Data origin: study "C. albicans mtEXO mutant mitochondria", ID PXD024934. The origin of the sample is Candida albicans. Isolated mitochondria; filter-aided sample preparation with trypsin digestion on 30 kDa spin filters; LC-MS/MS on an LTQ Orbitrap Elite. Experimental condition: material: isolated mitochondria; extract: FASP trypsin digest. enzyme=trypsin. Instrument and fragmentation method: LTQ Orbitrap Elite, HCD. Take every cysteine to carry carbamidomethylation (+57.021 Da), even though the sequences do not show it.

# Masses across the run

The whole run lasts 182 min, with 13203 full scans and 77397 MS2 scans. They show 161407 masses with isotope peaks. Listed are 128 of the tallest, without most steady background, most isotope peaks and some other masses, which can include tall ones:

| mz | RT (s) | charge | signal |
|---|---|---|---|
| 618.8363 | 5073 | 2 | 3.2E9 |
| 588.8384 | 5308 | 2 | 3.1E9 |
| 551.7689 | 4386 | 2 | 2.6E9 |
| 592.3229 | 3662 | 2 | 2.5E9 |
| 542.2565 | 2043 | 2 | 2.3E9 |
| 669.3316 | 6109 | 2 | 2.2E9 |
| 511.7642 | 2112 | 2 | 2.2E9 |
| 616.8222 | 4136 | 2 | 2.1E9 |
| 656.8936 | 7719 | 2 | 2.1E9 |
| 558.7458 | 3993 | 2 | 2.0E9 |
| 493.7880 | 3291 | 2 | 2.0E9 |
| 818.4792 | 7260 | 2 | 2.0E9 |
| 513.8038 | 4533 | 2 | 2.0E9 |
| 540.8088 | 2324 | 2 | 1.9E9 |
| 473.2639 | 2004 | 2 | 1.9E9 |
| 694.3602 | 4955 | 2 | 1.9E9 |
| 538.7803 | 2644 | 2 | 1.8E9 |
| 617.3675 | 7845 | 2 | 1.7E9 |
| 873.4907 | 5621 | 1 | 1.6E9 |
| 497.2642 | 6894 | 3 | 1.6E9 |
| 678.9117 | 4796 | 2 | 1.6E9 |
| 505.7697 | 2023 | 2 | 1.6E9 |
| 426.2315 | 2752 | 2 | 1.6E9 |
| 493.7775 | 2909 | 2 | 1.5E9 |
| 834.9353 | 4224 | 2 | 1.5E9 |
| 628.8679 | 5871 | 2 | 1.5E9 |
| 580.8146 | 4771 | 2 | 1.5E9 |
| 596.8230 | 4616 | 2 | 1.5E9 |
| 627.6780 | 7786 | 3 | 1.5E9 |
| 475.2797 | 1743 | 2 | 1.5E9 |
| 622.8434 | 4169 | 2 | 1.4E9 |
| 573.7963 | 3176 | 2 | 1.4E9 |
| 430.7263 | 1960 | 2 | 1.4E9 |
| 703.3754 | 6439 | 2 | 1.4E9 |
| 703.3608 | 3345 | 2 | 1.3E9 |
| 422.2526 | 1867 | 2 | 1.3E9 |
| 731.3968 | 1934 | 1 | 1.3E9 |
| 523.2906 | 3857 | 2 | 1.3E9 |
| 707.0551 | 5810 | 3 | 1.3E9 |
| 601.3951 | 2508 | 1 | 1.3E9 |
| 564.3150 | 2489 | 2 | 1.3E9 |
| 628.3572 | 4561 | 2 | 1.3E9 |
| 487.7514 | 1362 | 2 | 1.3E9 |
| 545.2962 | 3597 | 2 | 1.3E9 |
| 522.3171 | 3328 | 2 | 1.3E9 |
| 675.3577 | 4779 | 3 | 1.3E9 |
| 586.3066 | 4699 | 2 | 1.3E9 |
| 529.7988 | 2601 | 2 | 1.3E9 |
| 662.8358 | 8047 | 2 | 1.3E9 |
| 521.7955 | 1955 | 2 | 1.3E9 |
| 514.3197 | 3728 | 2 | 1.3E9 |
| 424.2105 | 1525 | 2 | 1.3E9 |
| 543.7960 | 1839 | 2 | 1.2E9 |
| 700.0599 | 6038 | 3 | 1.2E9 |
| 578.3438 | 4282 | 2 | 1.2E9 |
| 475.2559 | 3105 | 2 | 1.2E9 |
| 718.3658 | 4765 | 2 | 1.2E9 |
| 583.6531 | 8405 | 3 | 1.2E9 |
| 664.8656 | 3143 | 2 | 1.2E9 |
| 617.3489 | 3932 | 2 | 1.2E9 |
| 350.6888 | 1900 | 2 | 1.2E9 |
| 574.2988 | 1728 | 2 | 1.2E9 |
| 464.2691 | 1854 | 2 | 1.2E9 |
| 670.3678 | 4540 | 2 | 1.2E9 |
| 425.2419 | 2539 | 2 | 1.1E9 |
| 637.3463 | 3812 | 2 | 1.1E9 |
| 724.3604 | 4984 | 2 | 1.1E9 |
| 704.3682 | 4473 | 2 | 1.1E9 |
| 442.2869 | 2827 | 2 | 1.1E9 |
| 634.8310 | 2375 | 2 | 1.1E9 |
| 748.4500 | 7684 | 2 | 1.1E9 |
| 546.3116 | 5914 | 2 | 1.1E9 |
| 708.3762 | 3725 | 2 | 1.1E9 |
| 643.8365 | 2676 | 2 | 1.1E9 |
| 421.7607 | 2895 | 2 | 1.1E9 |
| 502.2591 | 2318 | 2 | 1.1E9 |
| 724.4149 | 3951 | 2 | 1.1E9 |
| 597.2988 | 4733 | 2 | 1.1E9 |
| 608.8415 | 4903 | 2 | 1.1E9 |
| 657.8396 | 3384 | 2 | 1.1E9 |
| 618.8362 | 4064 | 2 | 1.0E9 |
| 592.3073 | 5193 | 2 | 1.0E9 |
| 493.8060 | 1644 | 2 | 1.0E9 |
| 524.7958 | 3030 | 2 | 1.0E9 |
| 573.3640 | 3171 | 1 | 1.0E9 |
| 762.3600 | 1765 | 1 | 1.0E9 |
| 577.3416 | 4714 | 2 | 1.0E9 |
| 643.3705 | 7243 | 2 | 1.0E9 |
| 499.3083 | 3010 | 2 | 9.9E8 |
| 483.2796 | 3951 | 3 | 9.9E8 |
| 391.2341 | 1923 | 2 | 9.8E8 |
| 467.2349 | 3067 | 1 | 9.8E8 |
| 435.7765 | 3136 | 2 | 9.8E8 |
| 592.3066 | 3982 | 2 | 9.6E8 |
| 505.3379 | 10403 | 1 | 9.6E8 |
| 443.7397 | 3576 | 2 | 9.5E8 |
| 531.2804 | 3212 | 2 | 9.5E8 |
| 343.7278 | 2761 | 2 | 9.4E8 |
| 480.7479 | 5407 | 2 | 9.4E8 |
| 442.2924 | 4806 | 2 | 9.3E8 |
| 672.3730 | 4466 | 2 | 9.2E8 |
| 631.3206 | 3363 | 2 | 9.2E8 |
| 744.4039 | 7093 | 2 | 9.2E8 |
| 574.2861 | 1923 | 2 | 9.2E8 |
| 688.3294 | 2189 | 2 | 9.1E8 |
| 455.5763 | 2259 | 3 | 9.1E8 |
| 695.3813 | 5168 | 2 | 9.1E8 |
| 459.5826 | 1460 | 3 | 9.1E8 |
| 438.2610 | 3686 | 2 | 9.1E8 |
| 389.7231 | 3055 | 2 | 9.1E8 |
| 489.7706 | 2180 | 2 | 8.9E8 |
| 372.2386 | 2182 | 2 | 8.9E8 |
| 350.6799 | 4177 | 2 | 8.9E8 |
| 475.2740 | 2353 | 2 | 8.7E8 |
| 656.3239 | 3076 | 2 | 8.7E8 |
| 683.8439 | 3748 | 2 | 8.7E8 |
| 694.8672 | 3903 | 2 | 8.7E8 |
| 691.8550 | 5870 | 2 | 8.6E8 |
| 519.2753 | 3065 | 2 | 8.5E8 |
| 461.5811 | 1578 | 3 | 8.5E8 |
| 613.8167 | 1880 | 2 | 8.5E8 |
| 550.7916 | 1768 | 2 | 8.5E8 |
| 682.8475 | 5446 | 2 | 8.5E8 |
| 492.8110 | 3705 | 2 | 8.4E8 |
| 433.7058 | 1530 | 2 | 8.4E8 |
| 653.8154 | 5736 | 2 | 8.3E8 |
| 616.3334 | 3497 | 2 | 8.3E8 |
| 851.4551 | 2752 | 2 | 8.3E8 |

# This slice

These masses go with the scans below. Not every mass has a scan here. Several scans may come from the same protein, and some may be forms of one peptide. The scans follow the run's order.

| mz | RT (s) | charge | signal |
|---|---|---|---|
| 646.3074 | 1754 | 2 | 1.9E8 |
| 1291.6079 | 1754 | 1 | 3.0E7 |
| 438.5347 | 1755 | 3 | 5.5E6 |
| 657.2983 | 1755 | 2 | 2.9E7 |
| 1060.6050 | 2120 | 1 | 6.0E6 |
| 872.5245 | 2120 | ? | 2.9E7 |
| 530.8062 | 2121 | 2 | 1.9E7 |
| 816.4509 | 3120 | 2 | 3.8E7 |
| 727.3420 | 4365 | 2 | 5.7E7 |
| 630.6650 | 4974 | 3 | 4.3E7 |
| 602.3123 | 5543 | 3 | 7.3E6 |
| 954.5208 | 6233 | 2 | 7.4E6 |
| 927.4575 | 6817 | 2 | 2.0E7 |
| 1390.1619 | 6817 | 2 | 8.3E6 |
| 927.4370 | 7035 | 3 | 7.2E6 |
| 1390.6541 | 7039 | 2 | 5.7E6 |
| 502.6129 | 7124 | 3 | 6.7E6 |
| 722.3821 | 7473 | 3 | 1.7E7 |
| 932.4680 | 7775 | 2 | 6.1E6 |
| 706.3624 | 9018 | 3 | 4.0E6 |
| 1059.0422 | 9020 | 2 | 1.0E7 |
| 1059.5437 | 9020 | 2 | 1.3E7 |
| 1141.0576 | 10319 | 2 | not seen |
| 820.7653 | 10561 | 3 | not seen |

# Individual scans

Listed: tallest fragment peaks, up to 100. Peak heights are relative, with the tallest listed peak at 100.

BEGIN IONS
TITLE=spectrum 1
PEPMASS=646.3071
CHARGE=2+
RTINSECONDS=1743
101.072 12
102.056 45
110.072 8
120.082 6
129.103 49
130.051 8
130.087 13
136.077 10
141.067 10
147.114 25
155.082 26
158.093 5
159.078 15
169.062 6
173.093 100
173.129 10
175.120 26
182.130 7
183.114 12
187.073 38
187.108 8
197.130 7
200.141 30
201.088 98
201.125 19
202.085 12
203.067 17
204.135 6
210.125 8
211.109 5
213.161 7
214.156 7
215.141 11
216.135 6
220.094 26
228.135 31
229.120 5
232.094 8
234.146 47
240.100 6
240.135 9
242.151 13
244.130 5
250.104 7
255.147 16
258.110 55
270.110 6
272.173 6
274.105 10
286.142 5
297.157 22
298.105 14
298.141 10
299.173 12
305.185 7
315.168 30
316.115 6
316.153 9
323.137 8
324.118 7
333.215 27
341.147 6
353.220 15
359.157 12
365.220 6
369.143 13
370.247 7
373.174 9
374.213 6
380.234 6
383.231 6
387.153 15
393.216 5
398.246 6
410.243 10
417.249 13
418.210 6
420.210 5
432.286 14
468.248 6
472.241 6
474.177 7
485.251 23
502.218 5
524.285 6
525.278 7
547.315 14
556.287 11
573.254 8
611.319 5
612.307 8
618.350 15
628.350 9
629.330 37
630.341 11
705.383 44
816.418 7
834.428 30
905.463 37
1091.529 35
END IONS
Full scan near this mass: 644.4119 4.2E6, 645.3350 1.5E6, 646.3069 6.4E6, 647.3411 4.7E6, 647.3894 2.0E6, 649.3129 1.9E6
Assignments:
y1+ 147.114
y2+ 234.146
y3+ 333.215
y4+ 432.286
y5+ 547.315
y6+ 618.350
y7+ 705.383
y8+ 834.428
y9+ 905.463
y11+ 1091.529
b2+ 201.088
b3+ 258.110
b4+ 387.153
y1-H2O+ 129.103
y1-NH3+ 130.087
y2-H2O+ 216.135
y8-H2O+ 816.418
b3-H2O+ 240.100
b4-H2O+ 369.143
a2+ 173.093
a4+ 359.157
internal SAD 274.105
internal ADV 286.142
internal EGE-H2O 298.105
internal EGE 316.115
internal SADV 373.174
E immonium 102.056
Likeliest peptide: AEGEAESADVVSK
Match probability: 99%
From: Prohibitin (PHB1, Q59SS4)

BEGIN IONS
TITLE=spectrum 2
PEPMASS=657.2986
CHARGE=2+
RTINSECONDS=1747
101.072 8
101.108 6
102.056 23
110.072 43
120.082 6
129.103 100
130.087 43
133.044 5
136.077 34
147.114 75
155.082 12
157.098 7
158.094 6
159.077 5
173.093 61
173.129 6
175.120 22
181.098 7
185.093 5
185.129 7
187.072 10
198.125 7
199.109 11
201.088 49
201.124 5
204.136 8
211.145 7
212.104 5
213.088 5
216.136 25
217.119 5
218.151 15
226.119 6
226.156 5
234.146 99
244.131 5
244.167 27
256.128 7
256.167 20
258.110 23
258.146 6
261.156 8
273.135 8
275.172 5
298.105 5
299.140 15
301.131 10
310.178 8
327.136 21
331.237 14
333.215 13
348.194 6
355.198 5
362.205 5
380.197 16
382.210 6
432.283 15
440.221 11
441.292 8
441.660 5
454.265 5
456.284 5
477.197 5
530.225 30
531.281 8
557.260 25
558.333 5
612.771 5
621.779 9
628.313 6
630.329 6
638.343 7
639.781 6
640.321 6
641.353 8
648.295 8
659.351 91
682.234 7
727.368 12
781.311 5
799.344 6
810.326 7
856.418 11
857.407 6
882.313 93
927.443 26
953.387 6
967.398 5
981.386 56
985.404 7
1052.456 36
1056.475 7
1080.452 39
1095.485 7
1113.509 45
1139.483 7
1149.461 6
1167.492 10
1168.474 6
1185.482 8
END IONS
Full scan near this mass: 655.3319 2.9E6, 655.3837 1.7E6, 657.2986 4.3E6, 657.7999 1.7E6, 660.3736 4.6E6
Against scan 1, this peptide measures about 21.98 Da heavier. Shared peaks include scan 1's b2+, b3+, y1+, y2+, y3+ and y4+. Shifted by that mass: that scan's y7+ to 727.368, y9+ to 927.443, y11+ to 1113.509.
Assignments:
y1+ 147.114
y2+ 234.146
y3+ 333.215
y4+ 432.283
y7+ 727.368
y9+ 927.443
y11+ 1113.509
y11++ 557.260
y12++ 621.779
b2+ 201.088
b3+ 258.110
b9+ 882.313
b10+ 981.386
b11+ 1080.452
b12+ 1167.492
y1-H2O+ 129.103
y1-NH3+ 130.087
y2-H2O+ 216.136
y2-NH3+ 217.119
y12-H2O++ 612.771
b12-H2O+ 1149.461
a2+ 173.093
a10+ 953.387
a11+ 1052.456
a12+ 1139.483
prec-H2O++ 648.295
internal SA 159.077
internal EG 187.072
K immonium 101.108
E immonium 102.056
Likeliest peptide: AEGEAESADVVSK and a sodium ion in place of a proton (+21.982 Da), position not fixed by the fragments
Match probability: 90%
From: Prohibitin (PHB1, Q59SS4)

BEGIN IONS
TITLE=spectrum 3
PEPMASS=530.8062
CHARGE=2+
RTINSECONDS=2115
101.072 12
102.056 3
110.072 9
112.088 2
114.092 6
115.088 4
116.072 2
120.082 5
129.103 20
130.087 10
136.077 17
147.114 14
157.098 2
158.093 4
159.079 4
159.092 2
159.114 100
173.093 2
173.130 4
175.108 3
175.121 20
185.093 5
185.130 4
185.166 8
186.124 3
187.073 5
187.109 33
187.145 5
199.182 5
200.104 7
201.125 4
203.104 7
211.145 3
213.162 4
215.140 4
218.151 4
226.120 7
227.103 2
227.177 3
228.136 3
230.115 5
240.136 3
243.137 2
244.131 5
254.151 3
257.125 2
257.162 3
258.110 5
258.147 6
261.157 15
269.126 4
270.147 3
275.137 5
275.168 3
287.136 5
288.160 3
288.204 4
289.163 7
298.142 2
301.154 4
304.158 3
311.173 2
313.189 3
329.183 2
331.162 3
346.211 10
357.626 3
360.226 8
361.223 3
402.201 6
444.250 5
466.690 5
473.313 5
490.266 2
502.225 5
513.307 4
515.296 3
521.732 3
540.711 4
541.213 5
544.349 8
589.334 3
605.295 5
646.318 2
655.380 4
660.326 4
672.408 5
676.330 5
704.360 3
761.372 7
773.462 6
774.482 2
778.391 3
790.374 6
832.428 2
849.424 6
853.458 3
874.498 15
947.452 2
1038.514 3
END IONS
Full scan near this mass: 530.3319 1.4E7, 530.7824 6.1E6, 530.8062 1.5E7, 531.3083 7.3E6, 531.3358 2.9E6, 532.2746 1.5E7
Assignments:
y1+ 147.114
y2+ 261.157
y3+ 360.226
y4+ 473.313
y5+ 544.349
y6+ 672.408
y7+ 773.462
y8+ 874.498
b2+ 187.109
b3+ 288.160
y1-H2O+ 129.103
y1-NH3+ 130.087
y2-NH3+ 244.131
y6-NH3+ 655.380
b3-H2O+ 270.147
a2+ 159.114
internal TQA 301.154
internal QAL 313.189
internal TTQ 331.162
internal TTQA 402.201
Q immonium 101.072
Likeliest peptide: SVTTQALVNK
Match probability: 99%
From: Translation initiation factor eIF2B subunit epsilon (GCD6, P87163)

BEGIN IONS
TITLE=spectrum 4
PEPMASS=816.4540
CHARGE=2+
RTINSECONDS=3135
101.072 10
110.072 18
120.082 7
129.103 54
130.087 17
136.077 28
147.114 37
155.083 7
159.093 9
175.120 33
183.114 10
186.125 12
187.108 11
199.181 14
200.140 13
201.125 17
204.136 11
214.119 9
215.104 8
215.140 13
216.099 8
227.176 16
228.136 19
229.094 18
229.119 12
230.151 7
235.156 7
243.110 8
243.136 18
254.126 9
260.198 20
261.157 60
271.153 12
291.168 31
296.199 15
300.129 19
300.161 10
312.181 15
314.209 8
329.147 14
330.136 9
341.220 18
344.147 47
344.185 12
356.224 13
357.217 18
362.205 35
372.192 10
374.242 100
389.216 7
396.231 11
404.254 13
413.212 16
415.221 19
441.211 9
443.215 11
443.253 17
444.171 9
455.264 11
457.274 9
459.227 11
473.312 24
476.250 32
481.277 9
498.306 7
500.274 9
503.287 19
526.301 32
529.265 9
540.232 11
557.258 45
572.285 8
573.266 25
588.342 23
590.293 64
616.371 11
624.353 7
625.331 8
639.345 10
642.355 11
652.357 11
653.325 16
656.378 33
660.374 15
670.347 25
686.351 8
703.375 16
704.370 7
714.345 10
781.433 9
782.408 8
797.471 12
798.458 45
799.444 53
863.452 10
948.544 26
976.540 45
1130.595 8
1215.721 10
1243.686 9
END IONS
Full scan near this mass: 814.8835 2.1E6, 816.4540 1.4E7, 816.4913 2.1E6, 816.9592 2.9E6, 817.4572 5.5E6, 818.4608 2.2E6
Assignments:
y1+ 147.114
y2+ 261.157
y3+ 389.216
y6+ 656.378
y11++ 526.301
b2+ 271.153
b6+ 652.357
b9+ 863.452
b10+ 976.540
y1-H2O+ 129.103
y1-NH3+ 130.087
y3-NH3+ 372.192
y6-NH3+ 639.345
b2-NH3+ 254.126
a10+ 948.544
Q immonium 101.072
Likeliest peptide: NRPVNAPGGLPGLQNK
Match probability: 99%
From: Ribosomal RNA-processing protein 8 (RRP8, A0A1D8PI52)

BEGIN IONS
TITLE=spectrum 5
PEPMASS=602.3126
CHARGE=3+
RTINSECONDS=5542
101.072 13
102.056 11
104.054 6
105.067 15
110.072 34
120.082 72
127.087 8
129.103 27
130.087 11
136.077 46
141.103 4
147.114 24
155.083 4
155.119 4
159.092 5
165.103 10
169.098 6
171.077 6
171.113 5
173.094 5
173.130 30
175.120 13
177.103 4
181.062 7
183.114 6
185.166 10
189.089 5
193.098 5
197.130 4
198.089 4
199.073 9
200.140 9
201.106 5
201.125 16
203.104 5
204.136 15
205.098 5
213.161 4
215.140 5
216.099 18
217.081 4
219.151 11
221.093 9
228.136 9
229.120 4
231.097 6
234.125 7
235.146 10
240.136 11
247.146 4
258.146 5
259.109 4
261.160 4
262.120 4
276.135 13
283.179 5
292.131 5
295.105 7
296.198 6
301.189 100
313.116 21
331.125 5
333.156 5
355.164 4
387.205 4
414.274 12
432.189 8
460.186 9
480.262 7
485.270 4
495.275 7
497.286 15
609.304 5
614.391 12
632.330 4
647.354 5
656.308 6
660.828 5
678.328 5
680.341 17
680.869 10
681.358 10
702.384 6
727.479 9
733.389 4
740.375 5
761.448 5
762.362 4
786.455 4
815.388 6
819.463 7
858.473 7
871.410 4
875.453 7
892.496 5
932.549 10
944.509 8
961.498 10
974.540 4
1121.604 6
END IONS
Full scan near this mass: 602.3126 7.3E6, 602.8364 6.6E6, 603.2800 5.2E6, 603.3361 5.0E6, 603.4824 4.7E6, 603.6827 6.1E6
Assignments:
y1+ 175.120
y5+ 647.354
y6+ 762.362
y7+ 875.453
y8+ 974.540
y9+ 1121.604
y11++ 632.330
y12++ 680.869
b2+ 216.099
b2-H2O+ 198.089
b2-NH3+ 199.073
a3+ 301.189
internal PAA 240.136
internal DPAA 355.164
internal PAAF 387.205
Q immonium 101.072
E immonium 102.056
F immonium 120.082
Likeliest peptide: SQIDPAAFVLDKETNR selected as M+1
Match probability: 80%
Close rivals: GSLNLGYATLHLDSSEK (confidence 5%); anything else (confidence 15%)
Another sequence also explains some of the peaks.
From: Translation initiation factor eIF2B subunit epsilon (GCD6, P87163), if the peptide is right

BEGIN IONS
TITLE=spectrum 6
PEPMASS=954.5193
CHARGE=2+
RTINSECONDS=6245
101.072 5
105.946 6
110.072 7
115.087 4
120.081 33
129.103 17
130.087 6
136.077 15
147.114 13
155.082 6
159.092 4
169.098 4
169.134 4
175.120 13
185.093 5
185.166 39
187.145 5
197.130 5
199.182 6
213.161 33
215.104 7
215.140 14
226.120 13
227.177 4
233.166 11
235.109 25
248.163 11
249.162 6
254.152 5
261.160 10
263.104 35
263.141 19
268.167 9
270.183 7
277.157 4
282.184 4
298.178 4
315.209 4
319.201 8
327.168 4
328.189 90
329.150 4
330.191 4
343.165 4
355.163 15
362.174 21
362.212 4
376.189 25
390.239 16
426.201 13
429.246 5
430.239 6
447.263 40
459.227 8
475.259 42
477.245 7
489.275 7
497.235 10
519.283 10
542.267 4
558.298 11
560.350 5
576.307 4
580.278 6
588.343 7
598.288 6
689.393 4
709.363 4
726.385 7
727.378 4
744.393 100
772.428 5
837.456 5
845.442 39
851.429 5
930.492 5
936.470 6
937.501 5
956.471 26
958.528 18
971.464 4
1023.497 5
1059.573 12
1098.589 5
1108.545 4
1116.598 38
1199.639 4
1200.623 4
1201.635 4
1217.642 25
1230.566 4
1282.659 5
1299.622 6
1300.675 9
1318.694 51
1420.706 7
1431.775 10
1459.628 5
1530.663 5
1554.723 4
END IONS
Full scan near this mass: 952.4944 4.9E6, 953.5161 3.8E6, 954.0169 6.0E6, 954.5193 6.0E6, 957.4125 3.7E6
Assignments:
y1+ 147.114
y2+ 248.163
y3+ 319.201
y4+ 390.239
y5+ 519.283
y7+ 744.393
y8+ 845.442
y9+ 958.528
y10+ 1059.573
y11+ 1116.598
y12+ 1217.642
y13+ 1318.694
y14+ 1431.775
b2+ 213.161
b3+ 328.189
b4+ 475.259
b5+ 588.343
b6+ 689.393
y1-H2O+ 129.103
y1-NH3+ 130.087
y7-H2O+ 726.385
y11-H2O+ 1098.589
y12-H2O+ 1199.639
y12-NH3+ 1200.623
y13-H2O+ 1300.675
b7-H2O+ 772.428
b9-H2O+ 930.492
a2+ 185.166
a4+ 447.263
a5+ 560.350
internal IT-CO 187.145
internal IT-H2O 197.130
internal VD 215.104
internal IT 215.140
internal PQ 226.120
internal FI-CO 233.166
internal DF-CO 235.109
internal FI 261.160
internal DF 263.104
internal TPQ 327.168
internal QEA 329.150
internal PQE 355.163
internal VDF 362.174
internal FIT 362.212
internal DFI 376.189
internal PQEA 426.201
internal PQEAAT 598.288
Q immonium 101.072
F immonium 120.081
y12-NH3+ isotope 1201.635
Likeliest peptide: IVDFITTGTLTPQEAATK selected as M+2
Match probability: 99%
From: Translation initiation factor eIF2B subunit epsilon (GCD6, P87163)

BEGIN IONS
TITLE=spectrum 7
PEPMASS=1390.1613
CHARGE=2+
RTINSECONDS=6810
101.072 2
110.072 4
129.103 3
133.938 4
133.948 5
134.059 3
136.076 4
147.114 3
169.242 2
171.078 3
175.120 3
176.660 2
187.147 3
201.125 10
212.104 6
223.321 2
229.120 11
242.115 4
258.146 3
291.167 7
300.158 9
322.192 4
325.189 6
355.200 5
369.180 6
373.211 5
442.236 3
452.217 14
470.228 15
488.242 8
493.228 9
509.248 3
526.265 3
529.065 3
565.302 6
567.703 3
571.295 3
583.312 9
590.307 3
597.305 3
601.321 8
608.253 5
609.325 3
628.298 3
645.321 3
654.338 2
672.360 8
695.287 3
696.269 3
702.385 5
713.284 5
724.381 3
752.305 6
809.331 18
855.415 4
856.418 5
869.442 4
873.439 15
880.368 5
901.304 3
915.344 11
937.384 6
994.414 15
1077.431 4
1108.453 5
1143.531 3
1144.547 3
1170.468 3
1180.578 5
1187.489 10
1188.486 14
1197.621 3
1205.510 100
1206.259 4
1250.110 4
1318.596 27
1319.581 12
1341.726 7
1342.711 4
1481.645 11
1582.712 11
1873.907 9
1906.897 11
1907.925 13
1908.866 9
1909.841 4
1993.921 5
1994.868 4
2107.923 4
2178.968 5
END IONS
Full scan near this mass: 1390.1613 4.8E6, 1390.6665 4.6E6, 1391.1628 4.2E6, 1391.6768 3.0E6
Assignments:
y1+ 147.114
y3+ 291.167
y5+ 493.228
y6+ 608.253
y7+ 695.287
y8+ 752.305
y9+ 809.331
y10+ 880.368
y11+ 937.384
y12+ 994.414
y13+ 1108.453
y14+ 1205.510
y15+ 1318.596
y16+ 1481.645
y17+ 1582.712
y20+ 1906.897
y21+ 1993.921
b2+ 229.120
b3+ 300.158
b5+ 488.242
b6+ 601.321
b7+ 672.360
b9+ 873.439
b12+ 1197.621
y1-H2O+ 129.103
y14-H2O+ 1187.489
y14-NH3+ 1188.486
b4-H2O+ 369.180
b5-H2O+ 470.228
b6-H2O+ 583.312
b9-H2O+ 855.415
b9-NH3+ 856.418
b12-NH3+ 1180.578
a2+ 201.125
internal PN 212.104
internal PNI 325.189
internal IAST 373.211
internal PNITYL 702.385
Y immonium 136.076
Likeliest peptide: DIASTLANSPNITYLPNGGAGGSDSDGSK
Match probability: 99%
From: Prohibitin (PHB1, Q59SS4)

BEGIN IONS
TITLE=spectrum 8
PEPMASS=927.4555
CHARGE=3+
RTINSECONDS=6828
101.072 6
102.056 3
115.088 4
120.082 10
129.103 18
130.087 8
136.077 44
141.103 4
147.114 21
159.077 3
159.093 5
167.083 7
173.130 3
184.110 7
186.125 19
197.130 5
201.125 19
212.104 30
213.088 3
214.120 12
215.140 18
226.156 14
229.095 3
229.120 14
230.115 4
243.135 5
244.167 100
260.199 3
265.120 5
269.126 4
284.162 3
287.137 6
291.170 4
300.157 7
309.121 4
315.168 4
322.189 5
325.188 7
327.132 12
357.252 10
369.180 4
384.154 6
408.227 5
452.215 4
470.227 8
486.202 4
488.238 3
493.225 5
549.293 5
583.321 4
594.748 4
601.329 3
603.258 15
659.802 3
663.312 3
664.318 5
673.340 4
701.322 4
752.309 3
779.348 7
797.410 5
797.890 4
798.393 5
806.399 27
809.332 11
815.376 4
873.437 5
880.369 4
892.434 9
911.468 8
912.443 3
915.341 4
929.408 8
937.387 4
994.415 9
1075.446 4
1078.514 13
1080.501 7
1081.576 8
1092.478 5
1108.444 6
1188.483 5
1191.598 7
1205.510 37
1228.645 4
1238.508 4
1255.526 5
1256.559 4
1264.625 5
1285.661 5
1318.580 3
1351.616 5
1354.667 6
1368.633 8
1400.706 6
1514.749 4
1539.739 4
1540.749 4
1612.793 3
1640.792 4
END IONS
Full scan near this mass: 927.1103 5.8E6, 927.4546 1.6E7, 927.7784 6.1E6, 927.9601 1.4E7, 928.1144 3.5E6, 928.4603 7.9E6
Assignments:
y1+ 147.114
y3+ 291.170
y5+ 493.225
y8+ 752.309
y9+ 809.332
y10+ 880.369
y11+ 937.387
y12+ 994.415
y14+ 1205.510
y14++ 603.258
y15++ 659.802
b2+ 229.120
b3+ 300.157
b5+ 488.238
b6+ 601.329
b9+ 873.437
y1-H2O+ 129.103
y1-NH3+ 130.087
y14-NH3+ 1188.483
y14-NH3++ 594.748
b4-H2O+ 369.180
b5-H2O+ 470.227
a2+ 201.125
internal NGG 229.095
internal PNG 269.126
internal PNI 325.188
Y immonium 136.077
Likeliest peptide: DIASTLANSPNITYLPNGGAGGSDSDGSK selected as M+1
Match probability: 80%
Close rivals: DIASTLANSPN[+0.9840]ITYLPNGGAGGSDSDGSK (confidence 5%)
Either deamidation, or the instrument picked a heavier isotope.
From: Prohibitin (PHB1, Q59SS4)

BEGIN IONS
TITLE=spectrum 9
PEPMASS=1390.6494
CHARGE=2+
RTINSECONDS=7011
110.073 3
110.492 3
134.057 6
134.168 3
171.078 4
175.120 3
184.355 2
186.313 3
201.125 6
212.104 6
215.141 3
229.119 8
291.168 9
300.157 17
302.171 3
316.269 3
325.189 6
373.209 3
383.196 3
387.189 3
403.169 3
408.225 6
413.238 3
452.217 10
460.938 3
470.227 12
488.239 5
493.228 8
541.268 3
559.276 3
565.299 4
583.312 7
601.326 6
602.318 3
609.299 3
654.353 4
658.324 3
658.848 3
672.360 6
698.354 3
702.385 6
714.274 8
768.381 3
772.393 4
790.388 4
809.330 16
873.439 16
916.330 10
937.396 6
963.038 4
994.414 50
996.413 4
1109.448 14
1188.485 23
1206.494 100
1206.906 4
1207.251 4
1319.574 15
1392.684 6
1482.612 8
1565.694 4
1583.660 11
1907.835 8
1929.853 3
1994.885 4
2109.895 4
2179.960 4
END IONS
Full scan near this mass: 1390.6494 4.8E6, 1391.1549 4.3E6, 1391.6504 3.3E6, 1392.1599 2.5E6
Compared with scan 7, the neutral mass is about 0.98 Da heavier. The peaks in common include scan 7's b6+, b7+, b9+, y3+, y5+, y9+, y11+ and y12+. Moved by the same mass: that scan's y13+ to 1109.448, y14+ to 1206.494, y15+ to 1319.574, y21+ to 1994.885.
Assignments:
y3+ 291.168
y5+ 493.228
y9+ 809.330
y11+ 937.396
y12+ 994.414
y13+ 1109.448
y14+ 1206.494
y15+ 1319.574
y21+ 1994.885
y23+ 2179.960
b2+ 229.119
b3+ 300.157
b4+ 387.189
b5+ 488.239
b6+ 601.326
b7+ 672.360
b9+ 873.439
y14-H2O+ 1188.485
y17-H2O+ 1565.694
b5-H2O+ 470.227
b6-H2O+ 583.312
b7-H2O+ 654.353
b8-H2O+ 768.381
a2+ 201.125
internal PN 212.104
internal TL 215.141
internal STL 302.171
internal PNI 325.189
internal IAST 373.209
internal LPN[+0.9840]G 383.196
internal PNITYL 702.385
Likeliest peptide: DIASTLANSPNITYLPN[+0.9840]GGAGGSDSDGSK
Match probability: 99%
From: Prohibitin (PHB1, Q59SS4)

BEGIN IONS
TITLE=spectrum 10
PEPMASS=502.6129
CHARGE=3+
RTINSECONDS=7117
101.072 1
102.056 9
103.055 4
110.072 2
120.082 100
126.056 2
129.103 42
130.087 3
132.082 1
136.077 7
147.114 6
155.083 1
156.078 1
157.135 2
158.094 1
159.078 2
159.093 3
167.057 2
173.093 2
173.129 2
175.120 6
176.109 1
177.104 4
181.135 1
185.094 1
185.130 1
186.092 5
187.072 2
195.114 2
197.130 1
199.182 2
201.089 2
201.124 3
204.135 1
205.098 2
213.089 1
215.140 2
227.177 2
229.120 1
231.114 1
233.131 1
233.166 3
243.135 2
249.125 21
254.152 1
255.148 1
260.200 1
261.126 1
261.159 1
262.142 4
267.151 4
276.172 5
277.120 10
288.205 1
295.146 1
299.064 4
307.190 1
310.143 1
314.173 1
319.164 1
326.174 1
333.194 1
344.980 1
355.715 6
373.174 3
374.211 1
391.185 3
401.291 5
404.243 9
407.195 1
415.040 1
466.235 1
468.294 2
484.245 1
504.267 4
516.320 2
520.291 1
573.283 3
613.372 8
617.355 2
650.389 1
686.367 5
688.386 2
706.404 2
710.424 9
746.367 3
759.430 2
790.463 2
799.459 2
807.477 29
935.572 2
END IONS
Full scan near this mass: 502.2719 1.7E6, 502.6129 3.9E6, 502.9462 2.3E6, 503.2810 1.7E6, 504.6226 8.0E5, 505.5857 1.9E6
Assignments:
y1+ 175.120
y2+ 288.205
y3+ 401.291
y4+ 516.320
y5+ 613.372
y5++ 307.190
y6+ 710.424
y6++ 355.715
y7+ 807.477
y7++ 404.243
y8+ 935.572
y8++ 468.294
b2+ 277.120
y1-NH3+ 158.094
a2+ 249.125
internal PD-CO 185.094
internal PP 195.114
internal IL-CO 199.182
internal DI-CO 201.124
internal PD 213.089
internal IL 227.177
internal DI 229.120
internal FF-CO 267.151
internal FK 276.172
internal FF 295.146
internal PPD 310.143
internal PDI 326.174
internal PPPD 407.195
E immonium 102.056
F immonium 120.082
Likeliest peptide: FEFFKPPPDILR
Match probability: 99%
From: Ribosomal RNA-processing protein 8 (RRP8, A0A1D8PI52)

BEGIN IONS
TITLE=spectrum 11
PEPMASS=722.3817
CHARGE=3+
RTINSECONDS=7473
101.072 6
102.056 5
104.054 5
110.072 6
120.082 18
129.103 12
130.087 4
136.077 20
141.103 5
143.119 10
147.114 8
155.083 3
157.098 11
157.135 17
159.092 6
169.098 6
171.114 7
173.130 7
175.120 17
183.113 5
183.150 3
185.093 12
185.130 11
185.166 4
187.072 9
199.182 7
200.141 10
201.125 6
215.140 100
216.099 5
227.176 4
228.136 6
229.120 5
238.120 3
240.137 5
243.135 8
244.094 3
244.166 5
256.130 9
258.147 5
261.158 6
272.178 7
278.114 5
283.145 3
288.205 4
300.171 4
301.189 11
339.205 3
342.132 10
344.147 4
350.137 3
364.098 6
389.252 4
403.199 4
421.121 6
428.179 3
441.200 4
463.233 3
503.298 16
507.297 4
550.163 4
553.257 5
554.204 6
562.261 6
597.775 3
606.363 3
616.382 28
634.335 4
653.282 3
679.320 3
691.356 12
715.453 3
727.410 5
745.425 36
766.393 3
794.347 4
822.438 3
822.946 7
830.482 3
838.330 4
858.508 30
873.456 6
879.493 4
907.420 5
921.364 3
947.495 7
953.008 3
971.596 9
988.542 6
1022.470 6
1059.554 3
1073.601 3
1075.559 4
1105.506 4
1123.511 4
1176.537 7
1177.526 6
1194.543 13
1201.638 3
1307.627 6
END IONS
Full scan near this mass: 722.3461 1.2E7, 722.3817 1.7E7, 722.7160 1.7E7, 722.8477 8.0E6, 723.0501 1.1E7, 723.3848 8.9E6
Assignments:
y1+ 175.120
y2+ 288.205
y3+ 389.252
y4+ 503.298
y5+ 616.382
y6+ 745.425
y7+ 858.508
y8+ 971.596
b2+ 185.130
b6+ 679.320
b7+ 794.347
b9+ 1022.470
b10+ 1123.511
b10++ 562.261
b11+ 1194.543
b11++ 597.775
b12+ 1307.627
y6-H2O+ 727.410
b10-H2O+ 1105.506
b10-H2O++ 553.257
b11-H2O+ 1176.537
b11-NH3+ 1177.526
a2+ 157.135
internal DID 344.147
E immonium 102.056
H immonium 110.072
Likeliest peptide: AIENNHDIDTALLELNTLR
Match probability: 99%
From: Translation initiation factor eIF2B subunit epsilon (GCD6, P87163)

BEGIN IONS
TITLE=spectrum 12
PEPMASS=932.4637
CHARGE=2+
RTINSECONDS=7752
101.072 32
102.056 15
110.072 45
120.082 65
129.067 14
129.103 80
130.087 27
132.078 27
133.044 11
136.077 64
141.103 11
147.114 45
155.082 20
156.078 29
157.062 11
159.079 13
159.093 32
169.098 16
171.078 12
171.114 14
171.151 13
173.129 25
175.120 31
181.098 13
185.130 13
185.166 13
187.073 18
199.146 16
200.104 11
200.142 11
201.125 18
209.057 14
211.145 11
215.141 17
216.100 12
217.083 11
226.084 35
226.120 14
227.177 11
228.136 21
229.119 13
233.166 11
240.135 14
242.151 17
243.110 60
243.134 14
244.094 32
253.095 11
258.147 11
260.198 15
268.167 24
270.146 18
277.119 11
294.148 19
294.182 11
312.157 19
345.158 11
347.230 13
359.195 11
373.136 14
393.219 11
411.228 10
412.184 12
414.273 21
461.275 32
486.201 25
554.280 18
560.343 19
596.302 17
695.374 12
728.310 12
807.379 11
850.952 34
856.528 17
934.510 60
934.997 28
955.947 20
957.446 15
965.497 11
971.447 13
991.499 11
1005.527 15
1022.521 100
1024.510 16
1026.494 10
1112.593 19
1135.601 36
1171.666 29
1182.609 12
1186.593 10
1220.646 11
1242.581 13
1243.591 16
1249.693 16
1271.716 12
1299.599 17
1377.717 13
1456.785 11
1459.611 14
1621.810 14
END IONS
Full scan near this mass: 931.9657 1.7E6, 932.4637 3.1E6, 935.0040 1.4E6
Assignments:
y1+ 147.114
y2+ 260.198
y3+ 347.230
y4+ 461.275
y5+ 560.343
y8+ 965.497
y9+ 1022.521
y10+ 1135.601
y12+ 1377.717
b2+ 243.110
b4+ 486.201
y1-H2O+ 129.103
y1-NH3+ 130.087
b2-NH3+ 226.084
internal NEE 373.136
Q immonium 101.072
E immonium 102.056
F immonium 120.082
Likeliest peptide: NQNEELIGEEFVNSLK selected as M+1
Match probability: 90%
Close rivals: NQN[+0.9840]EELIGEEFVNSLK (confidence 5%)
Either deamidation, or the instrument picked a heavier isotope.
From: Ribosomal RNA-processing protein 8 (RRP8, A0A1D8PI52)

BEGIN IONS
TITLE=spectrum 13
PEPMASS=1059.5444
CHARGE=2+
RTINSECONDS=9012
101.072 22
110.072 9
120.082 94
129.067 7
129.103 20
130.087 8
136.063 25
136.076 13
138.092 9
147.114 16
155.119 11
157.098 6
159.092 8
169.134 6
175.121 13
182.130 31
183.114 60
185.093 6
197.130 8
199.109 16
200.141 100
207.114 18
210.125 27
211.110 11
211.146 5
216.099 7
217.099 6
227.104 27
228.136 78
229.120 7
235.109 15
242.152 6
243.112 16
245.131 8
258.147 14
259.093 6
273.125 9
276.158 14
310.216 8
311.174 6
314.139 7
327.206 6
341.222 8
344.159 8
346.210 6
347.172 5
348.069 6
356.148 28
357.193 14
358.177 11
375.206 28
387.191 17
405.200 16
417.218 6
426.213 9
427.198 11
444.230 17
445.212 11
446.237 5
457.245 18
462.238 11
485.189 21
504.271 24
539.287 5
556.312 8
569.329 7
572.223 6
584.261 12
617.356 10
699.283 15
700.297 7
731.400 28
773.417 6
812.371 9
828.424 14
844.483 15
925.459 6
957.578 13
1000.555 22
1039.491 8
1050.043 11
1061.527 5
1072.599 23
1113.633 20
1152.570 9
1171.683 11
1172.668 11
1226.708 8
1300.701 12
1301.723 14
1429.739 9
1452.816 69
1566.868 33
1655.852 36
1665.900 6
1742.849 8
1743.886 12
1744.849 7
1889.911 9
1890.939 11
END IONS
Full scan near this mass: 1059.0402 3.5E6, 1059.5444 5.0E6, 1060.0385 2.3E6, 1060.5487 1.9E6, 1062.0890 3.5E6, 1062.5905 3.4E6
Assignments:
y1+ 147.114
y2+ 276.158
y3+ 405.200
y4+ 504.271
y5+ 617.356
y6+ 731.400
y7+ 844.483
y8+ 957.578
y9+ 1072.599
y11+ 1300.701
y12+ 1429.739
y14+ 1655.852
y14++ 828.424
b2+ 228.136
b3+ 375.206
b4+ 462.238
y1-H2O+ 129.103
y1-NH3+ 130.087
y2-H2O+ 258.147
y3-H2O+ 387.191
b2-H2O+ 210.125
b2-NH3+ 211.110
b3-H2O+ 357.193
b3-NH3+ 358.177
b4-H2O+ 444.230
b4-NH3+ 445.212
a1+ 101.072
a2+ 200.141
prec-H2O++ 1050.043
internal SP-CO 157.098
internal SP 185.093
internal PE-CO 199.109
internal FS-CO 207.114
internal FS-H2O 217.099
internal PE 227.104
internal EV 229.120
internal FS 235.109
internal EE 259.093
internal SPE 314.139
internal NIV 327.206
internal LLN 341.222
internal PEE 356.148
internal PEEE 485.189
internal PEEEV 584.261
F immonium 120.082
Likeliest peptide: QVFSPEEEVDLLNIVEEK selected as M+1
Match probability: 99%
From: Translation initiation factor eIF2B subunit epsilon (GCD6, P87163)

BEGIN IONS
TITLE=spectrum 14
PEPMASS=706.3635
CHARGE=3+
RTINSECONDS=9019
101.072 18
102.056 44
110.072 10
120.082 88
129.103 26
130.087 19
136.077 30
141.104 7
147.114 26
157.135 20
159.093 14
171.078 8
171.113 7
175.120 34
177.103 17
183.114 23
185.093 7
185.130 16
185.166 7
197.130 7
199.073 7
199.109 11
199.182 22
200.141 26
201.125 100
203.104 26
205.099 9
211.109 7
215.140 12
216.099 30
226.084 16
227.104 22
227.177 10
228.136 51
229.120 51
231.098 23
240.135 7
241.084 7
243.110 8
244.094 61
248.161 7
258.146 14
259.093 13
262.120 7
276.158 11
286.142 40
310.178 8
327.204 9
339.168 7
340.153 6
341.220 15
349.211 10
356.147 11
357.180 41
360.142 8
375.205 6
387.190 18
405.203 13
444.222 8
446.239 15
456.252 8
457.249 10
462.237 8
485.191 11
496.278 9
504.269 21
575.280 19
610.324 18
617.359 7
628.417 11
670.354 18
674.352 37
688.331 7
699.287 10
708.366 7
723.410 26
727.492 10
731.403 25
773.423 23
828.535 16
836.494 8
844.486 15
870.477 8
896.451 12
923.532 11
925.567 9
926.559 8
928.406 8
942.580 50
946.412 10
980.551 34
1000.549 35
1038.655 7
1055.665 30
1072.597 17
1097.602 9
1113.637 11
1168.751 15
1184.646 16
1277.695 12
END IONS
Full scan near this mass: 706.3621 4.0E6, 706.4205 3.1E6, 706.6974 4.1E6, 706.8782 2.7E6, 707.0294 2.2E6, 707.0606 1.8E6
Assignments:
y1+ 147.114
y2+ 276.158
y3+ 405.203
y3++ 203.104
y4+ 504.269
y5+ 617.359
y6+ 731.403
y7+ 844.486
y9+ 1072.597
b2+ 228.136
b3+ 375.205
b4+ 462.237
b6+ 688.331
b8+ 946.412
y1-H2O+ 129.103
y1-NH3+ 130.087
y2-H2O+ 258.146
y3-H2O+ 387.190
b2-NH3+ 211.109
b4-H2O+ 444.222
b8-H2O+ 928.406
a1+ 101.072
a2+ 200.141
internal NIV 327.204
internal LLN 341.220
internal PEE 356.147
internal DLLN 456.252
internal PEEE 485.191
internal PEEEVD 699.287
E immonium 102.056
F immonium 120.082
Likeliest peptide: QVFSPEEEVDLLNIVEEK
Match probability: 98%
From: Translation initiation factor eIF2B subunit epsilon (GCD6, P87163)
Likely interfering peptide: DLGFGSILNFTTK (2+, m/z 706.88): b2+ 229.120, y2+ 248.161, b3+ 286.142, y3+ 349.211, y4+ 496.278, y5+ 610.324, y6+ 723.410, y7+ 836.494, y8+ 923.532, y9+ 980.551, y11+ 1184.646

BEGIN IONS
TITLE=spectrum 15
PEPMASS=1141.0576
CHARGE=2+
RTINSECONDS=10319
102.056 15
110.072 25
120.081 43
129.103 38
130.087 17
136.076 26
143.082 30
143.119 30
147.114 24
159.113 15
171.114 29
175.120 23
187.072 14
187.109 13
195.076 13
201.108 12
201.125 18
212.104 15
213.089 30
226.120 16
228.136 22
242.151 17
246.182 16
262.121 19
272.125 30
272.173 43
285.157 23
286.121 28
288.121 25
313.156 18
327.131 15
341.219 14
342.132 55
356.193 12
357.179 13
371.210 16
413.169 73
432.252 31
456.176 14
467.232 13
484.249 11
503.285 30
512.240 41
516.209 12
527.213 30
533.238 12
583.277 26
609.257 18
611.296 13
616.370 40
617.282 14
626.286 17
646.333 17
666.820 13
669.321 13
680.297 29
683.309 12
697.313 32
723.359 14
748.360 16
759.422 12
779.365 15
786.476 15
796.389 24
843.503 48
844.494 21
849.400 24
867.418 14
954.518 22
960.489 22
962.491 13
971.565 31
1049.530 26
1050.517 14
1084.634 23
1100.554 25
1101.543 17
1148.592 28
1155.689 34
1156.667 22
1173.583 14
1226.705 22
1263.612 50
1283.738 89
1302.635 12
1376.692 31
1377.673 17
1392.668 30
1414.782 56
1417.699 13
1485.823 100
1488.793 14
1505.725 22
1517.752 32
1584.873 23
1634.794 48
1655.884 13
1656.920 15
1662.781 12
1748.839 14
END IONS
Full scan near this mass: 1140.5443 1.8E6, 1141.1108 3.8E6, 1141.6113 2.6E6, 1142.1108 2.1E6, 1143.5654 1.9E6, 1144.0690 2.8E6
Assignments:
y1+ 175.120
y5+ 611.296
y6+ 748.360
y7+ 849.400
y8+ 962.491
y9+ 1049.530
y10+ 1148.592
y11+ 1263.612
y12+ 1392.668
y14+ 1634.794
b2+ 143.082
b3+ 272.125
b5+ 533.238
b5-NH3+ 516.209
E immonium 102.056
H immonium 110.072
F immonium 120.081
Likeliest peptide: AAEFNIELEDVSITHMTFGR selected as M+1
Match probability: 99%
From: Prohibitin (PHB1, Q59SS4)

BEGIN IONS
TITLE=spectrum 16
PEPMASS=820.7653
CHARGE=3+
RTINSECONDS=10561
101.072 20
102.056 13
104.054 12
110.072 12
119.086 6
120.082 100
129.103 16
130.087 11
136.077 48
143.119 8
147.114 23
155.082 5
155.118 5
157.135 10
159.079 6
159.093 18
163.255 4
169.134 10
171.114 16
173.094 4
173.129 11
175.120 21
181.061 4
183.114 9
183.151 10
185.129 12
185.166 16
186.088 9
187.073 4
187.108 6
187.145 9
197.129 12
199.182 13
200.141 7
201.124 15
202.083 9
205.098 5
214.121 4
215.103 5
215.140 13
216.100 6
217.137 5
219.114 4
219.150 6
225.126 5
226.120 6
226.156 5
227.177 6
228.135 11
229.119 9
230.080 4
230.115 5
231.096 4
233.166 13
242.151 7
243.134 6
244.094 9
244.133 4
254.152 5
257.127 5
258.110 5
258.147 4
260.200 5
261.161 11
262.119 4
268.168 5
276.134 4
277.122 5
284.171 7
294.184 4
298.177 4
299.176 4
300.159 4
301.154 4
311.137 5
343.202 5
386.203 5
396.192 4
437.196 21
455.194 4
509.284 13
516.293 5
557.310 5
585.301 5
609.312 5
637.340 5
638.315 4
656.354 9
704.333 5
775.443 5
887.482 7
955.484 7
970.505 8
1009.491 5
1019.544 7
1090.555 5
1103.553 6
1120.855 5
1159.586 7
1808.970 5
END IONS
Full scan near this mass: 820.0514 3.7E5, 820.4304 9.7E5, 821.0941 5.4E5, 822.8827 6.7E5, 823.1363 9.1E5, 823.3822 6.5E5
Assignments: nothing assigned
Likeliest peptide: no peptide assigned

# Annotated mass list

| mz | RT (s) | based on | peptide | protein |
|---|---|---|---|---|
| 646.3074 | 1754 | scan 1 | AEGEAESADVVSK | PHB1 |
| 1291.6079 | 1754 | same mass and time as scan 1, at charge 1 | AEGEAESADVVSK | PHB1 |
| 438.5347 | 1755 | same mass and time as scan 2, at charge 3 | AEGEAESADVVSK plus a sodium ion in place of a proton (+21.982 Da), site not determined | PHB1 |
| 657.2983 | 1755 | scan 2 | AEGEAESADVVSK, carrying a sodium ion in place of a proton (+21.982 Da) at an undetermined site | PHB1 |
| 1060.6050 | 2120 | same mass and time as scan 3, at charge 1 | SVTTQALVNK | GCD6 |
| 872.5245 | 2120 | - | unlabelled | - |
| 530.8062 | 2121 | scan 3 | SVTTQALVNK | GCD6 |
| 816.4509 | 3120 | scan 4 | NRPVNAPGGLPGLQNK | RRP8 |
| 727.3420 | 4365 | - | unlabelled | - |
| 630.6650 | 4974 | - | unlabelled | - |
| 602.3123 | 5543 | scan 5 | SQIDPAAFVLDKETNR selected as M+1 (uncertain) | GCD6, if the peptide is right |
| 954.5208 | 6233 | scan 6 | IVDFITTGTLTPQEAATK selected as M+2 | GCD6 |
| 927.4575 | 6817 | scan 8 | DIASTLANSPNITYLPNGGAGGSDSDGSK selected as M+1 (uncertain) | PHB1 |
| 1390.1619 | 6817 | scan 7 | DIASTLANSPNITYLPNGGAGGSDSDGSK | PHB1 |
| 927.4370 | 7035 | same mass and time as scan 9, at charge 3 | DIASTLANSPNITYLPN[+0.9840]GGAGGSDSDGSK | PHB1 |
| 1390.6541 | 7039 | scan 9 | DIASTLANSPNITYLPN[+0.9840]GGAGGSDSDGSK | PHB1 |
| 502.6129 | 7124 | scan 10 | FEFFKPPPDILR | RRP8 |
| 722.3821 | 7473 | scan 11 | AIENNHDIDTALLELNTLR | GCD6 |
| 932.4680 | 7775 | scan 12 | NQNEELIGEEFVNSLK selected as M+1 | RRP8 |
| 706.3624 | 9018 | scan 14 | QVFSPEEEVDLLNIVEEK | GCD6 |
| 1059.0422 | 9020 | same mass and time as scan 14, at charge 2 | QVFSPEEEVDLLNIVEEK | GCD6 |
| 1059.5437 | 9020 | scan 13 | QVFSPEEEVDLLNIVEEK selected as M+1 | GCD6 |
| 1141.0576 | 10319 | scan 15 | AAEFNIELEDVSITHMTFGR selected as M+1 | PHB1 |
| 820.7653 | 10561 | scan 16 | unlabelled | - |

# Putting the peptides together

- Scans 1, 2, 7, 8, 9 and 15: 3 peptides of Prohibitin (PHB1, Q59SS4). These scans cover residues 158-177, 214-226 and 246-274 of its 283 residues.
- Scans 3, 6, 11, 13 and 14: 4 peptides of Translation initiation factor eIF2B subunit epsilon (GCD6, P87163). These scans cover residues 576-594, 606-633 and 645-662 of its 732 residues. Scan 5 may belong here too.
- Scans 4, 10 and 12: 3 peptides of Ribosomal RNA-processing protein 8 (RRP8, A0A1D8PI52). These scans cover residues 202-217, 335-350 and 369-380 of its 428 residues.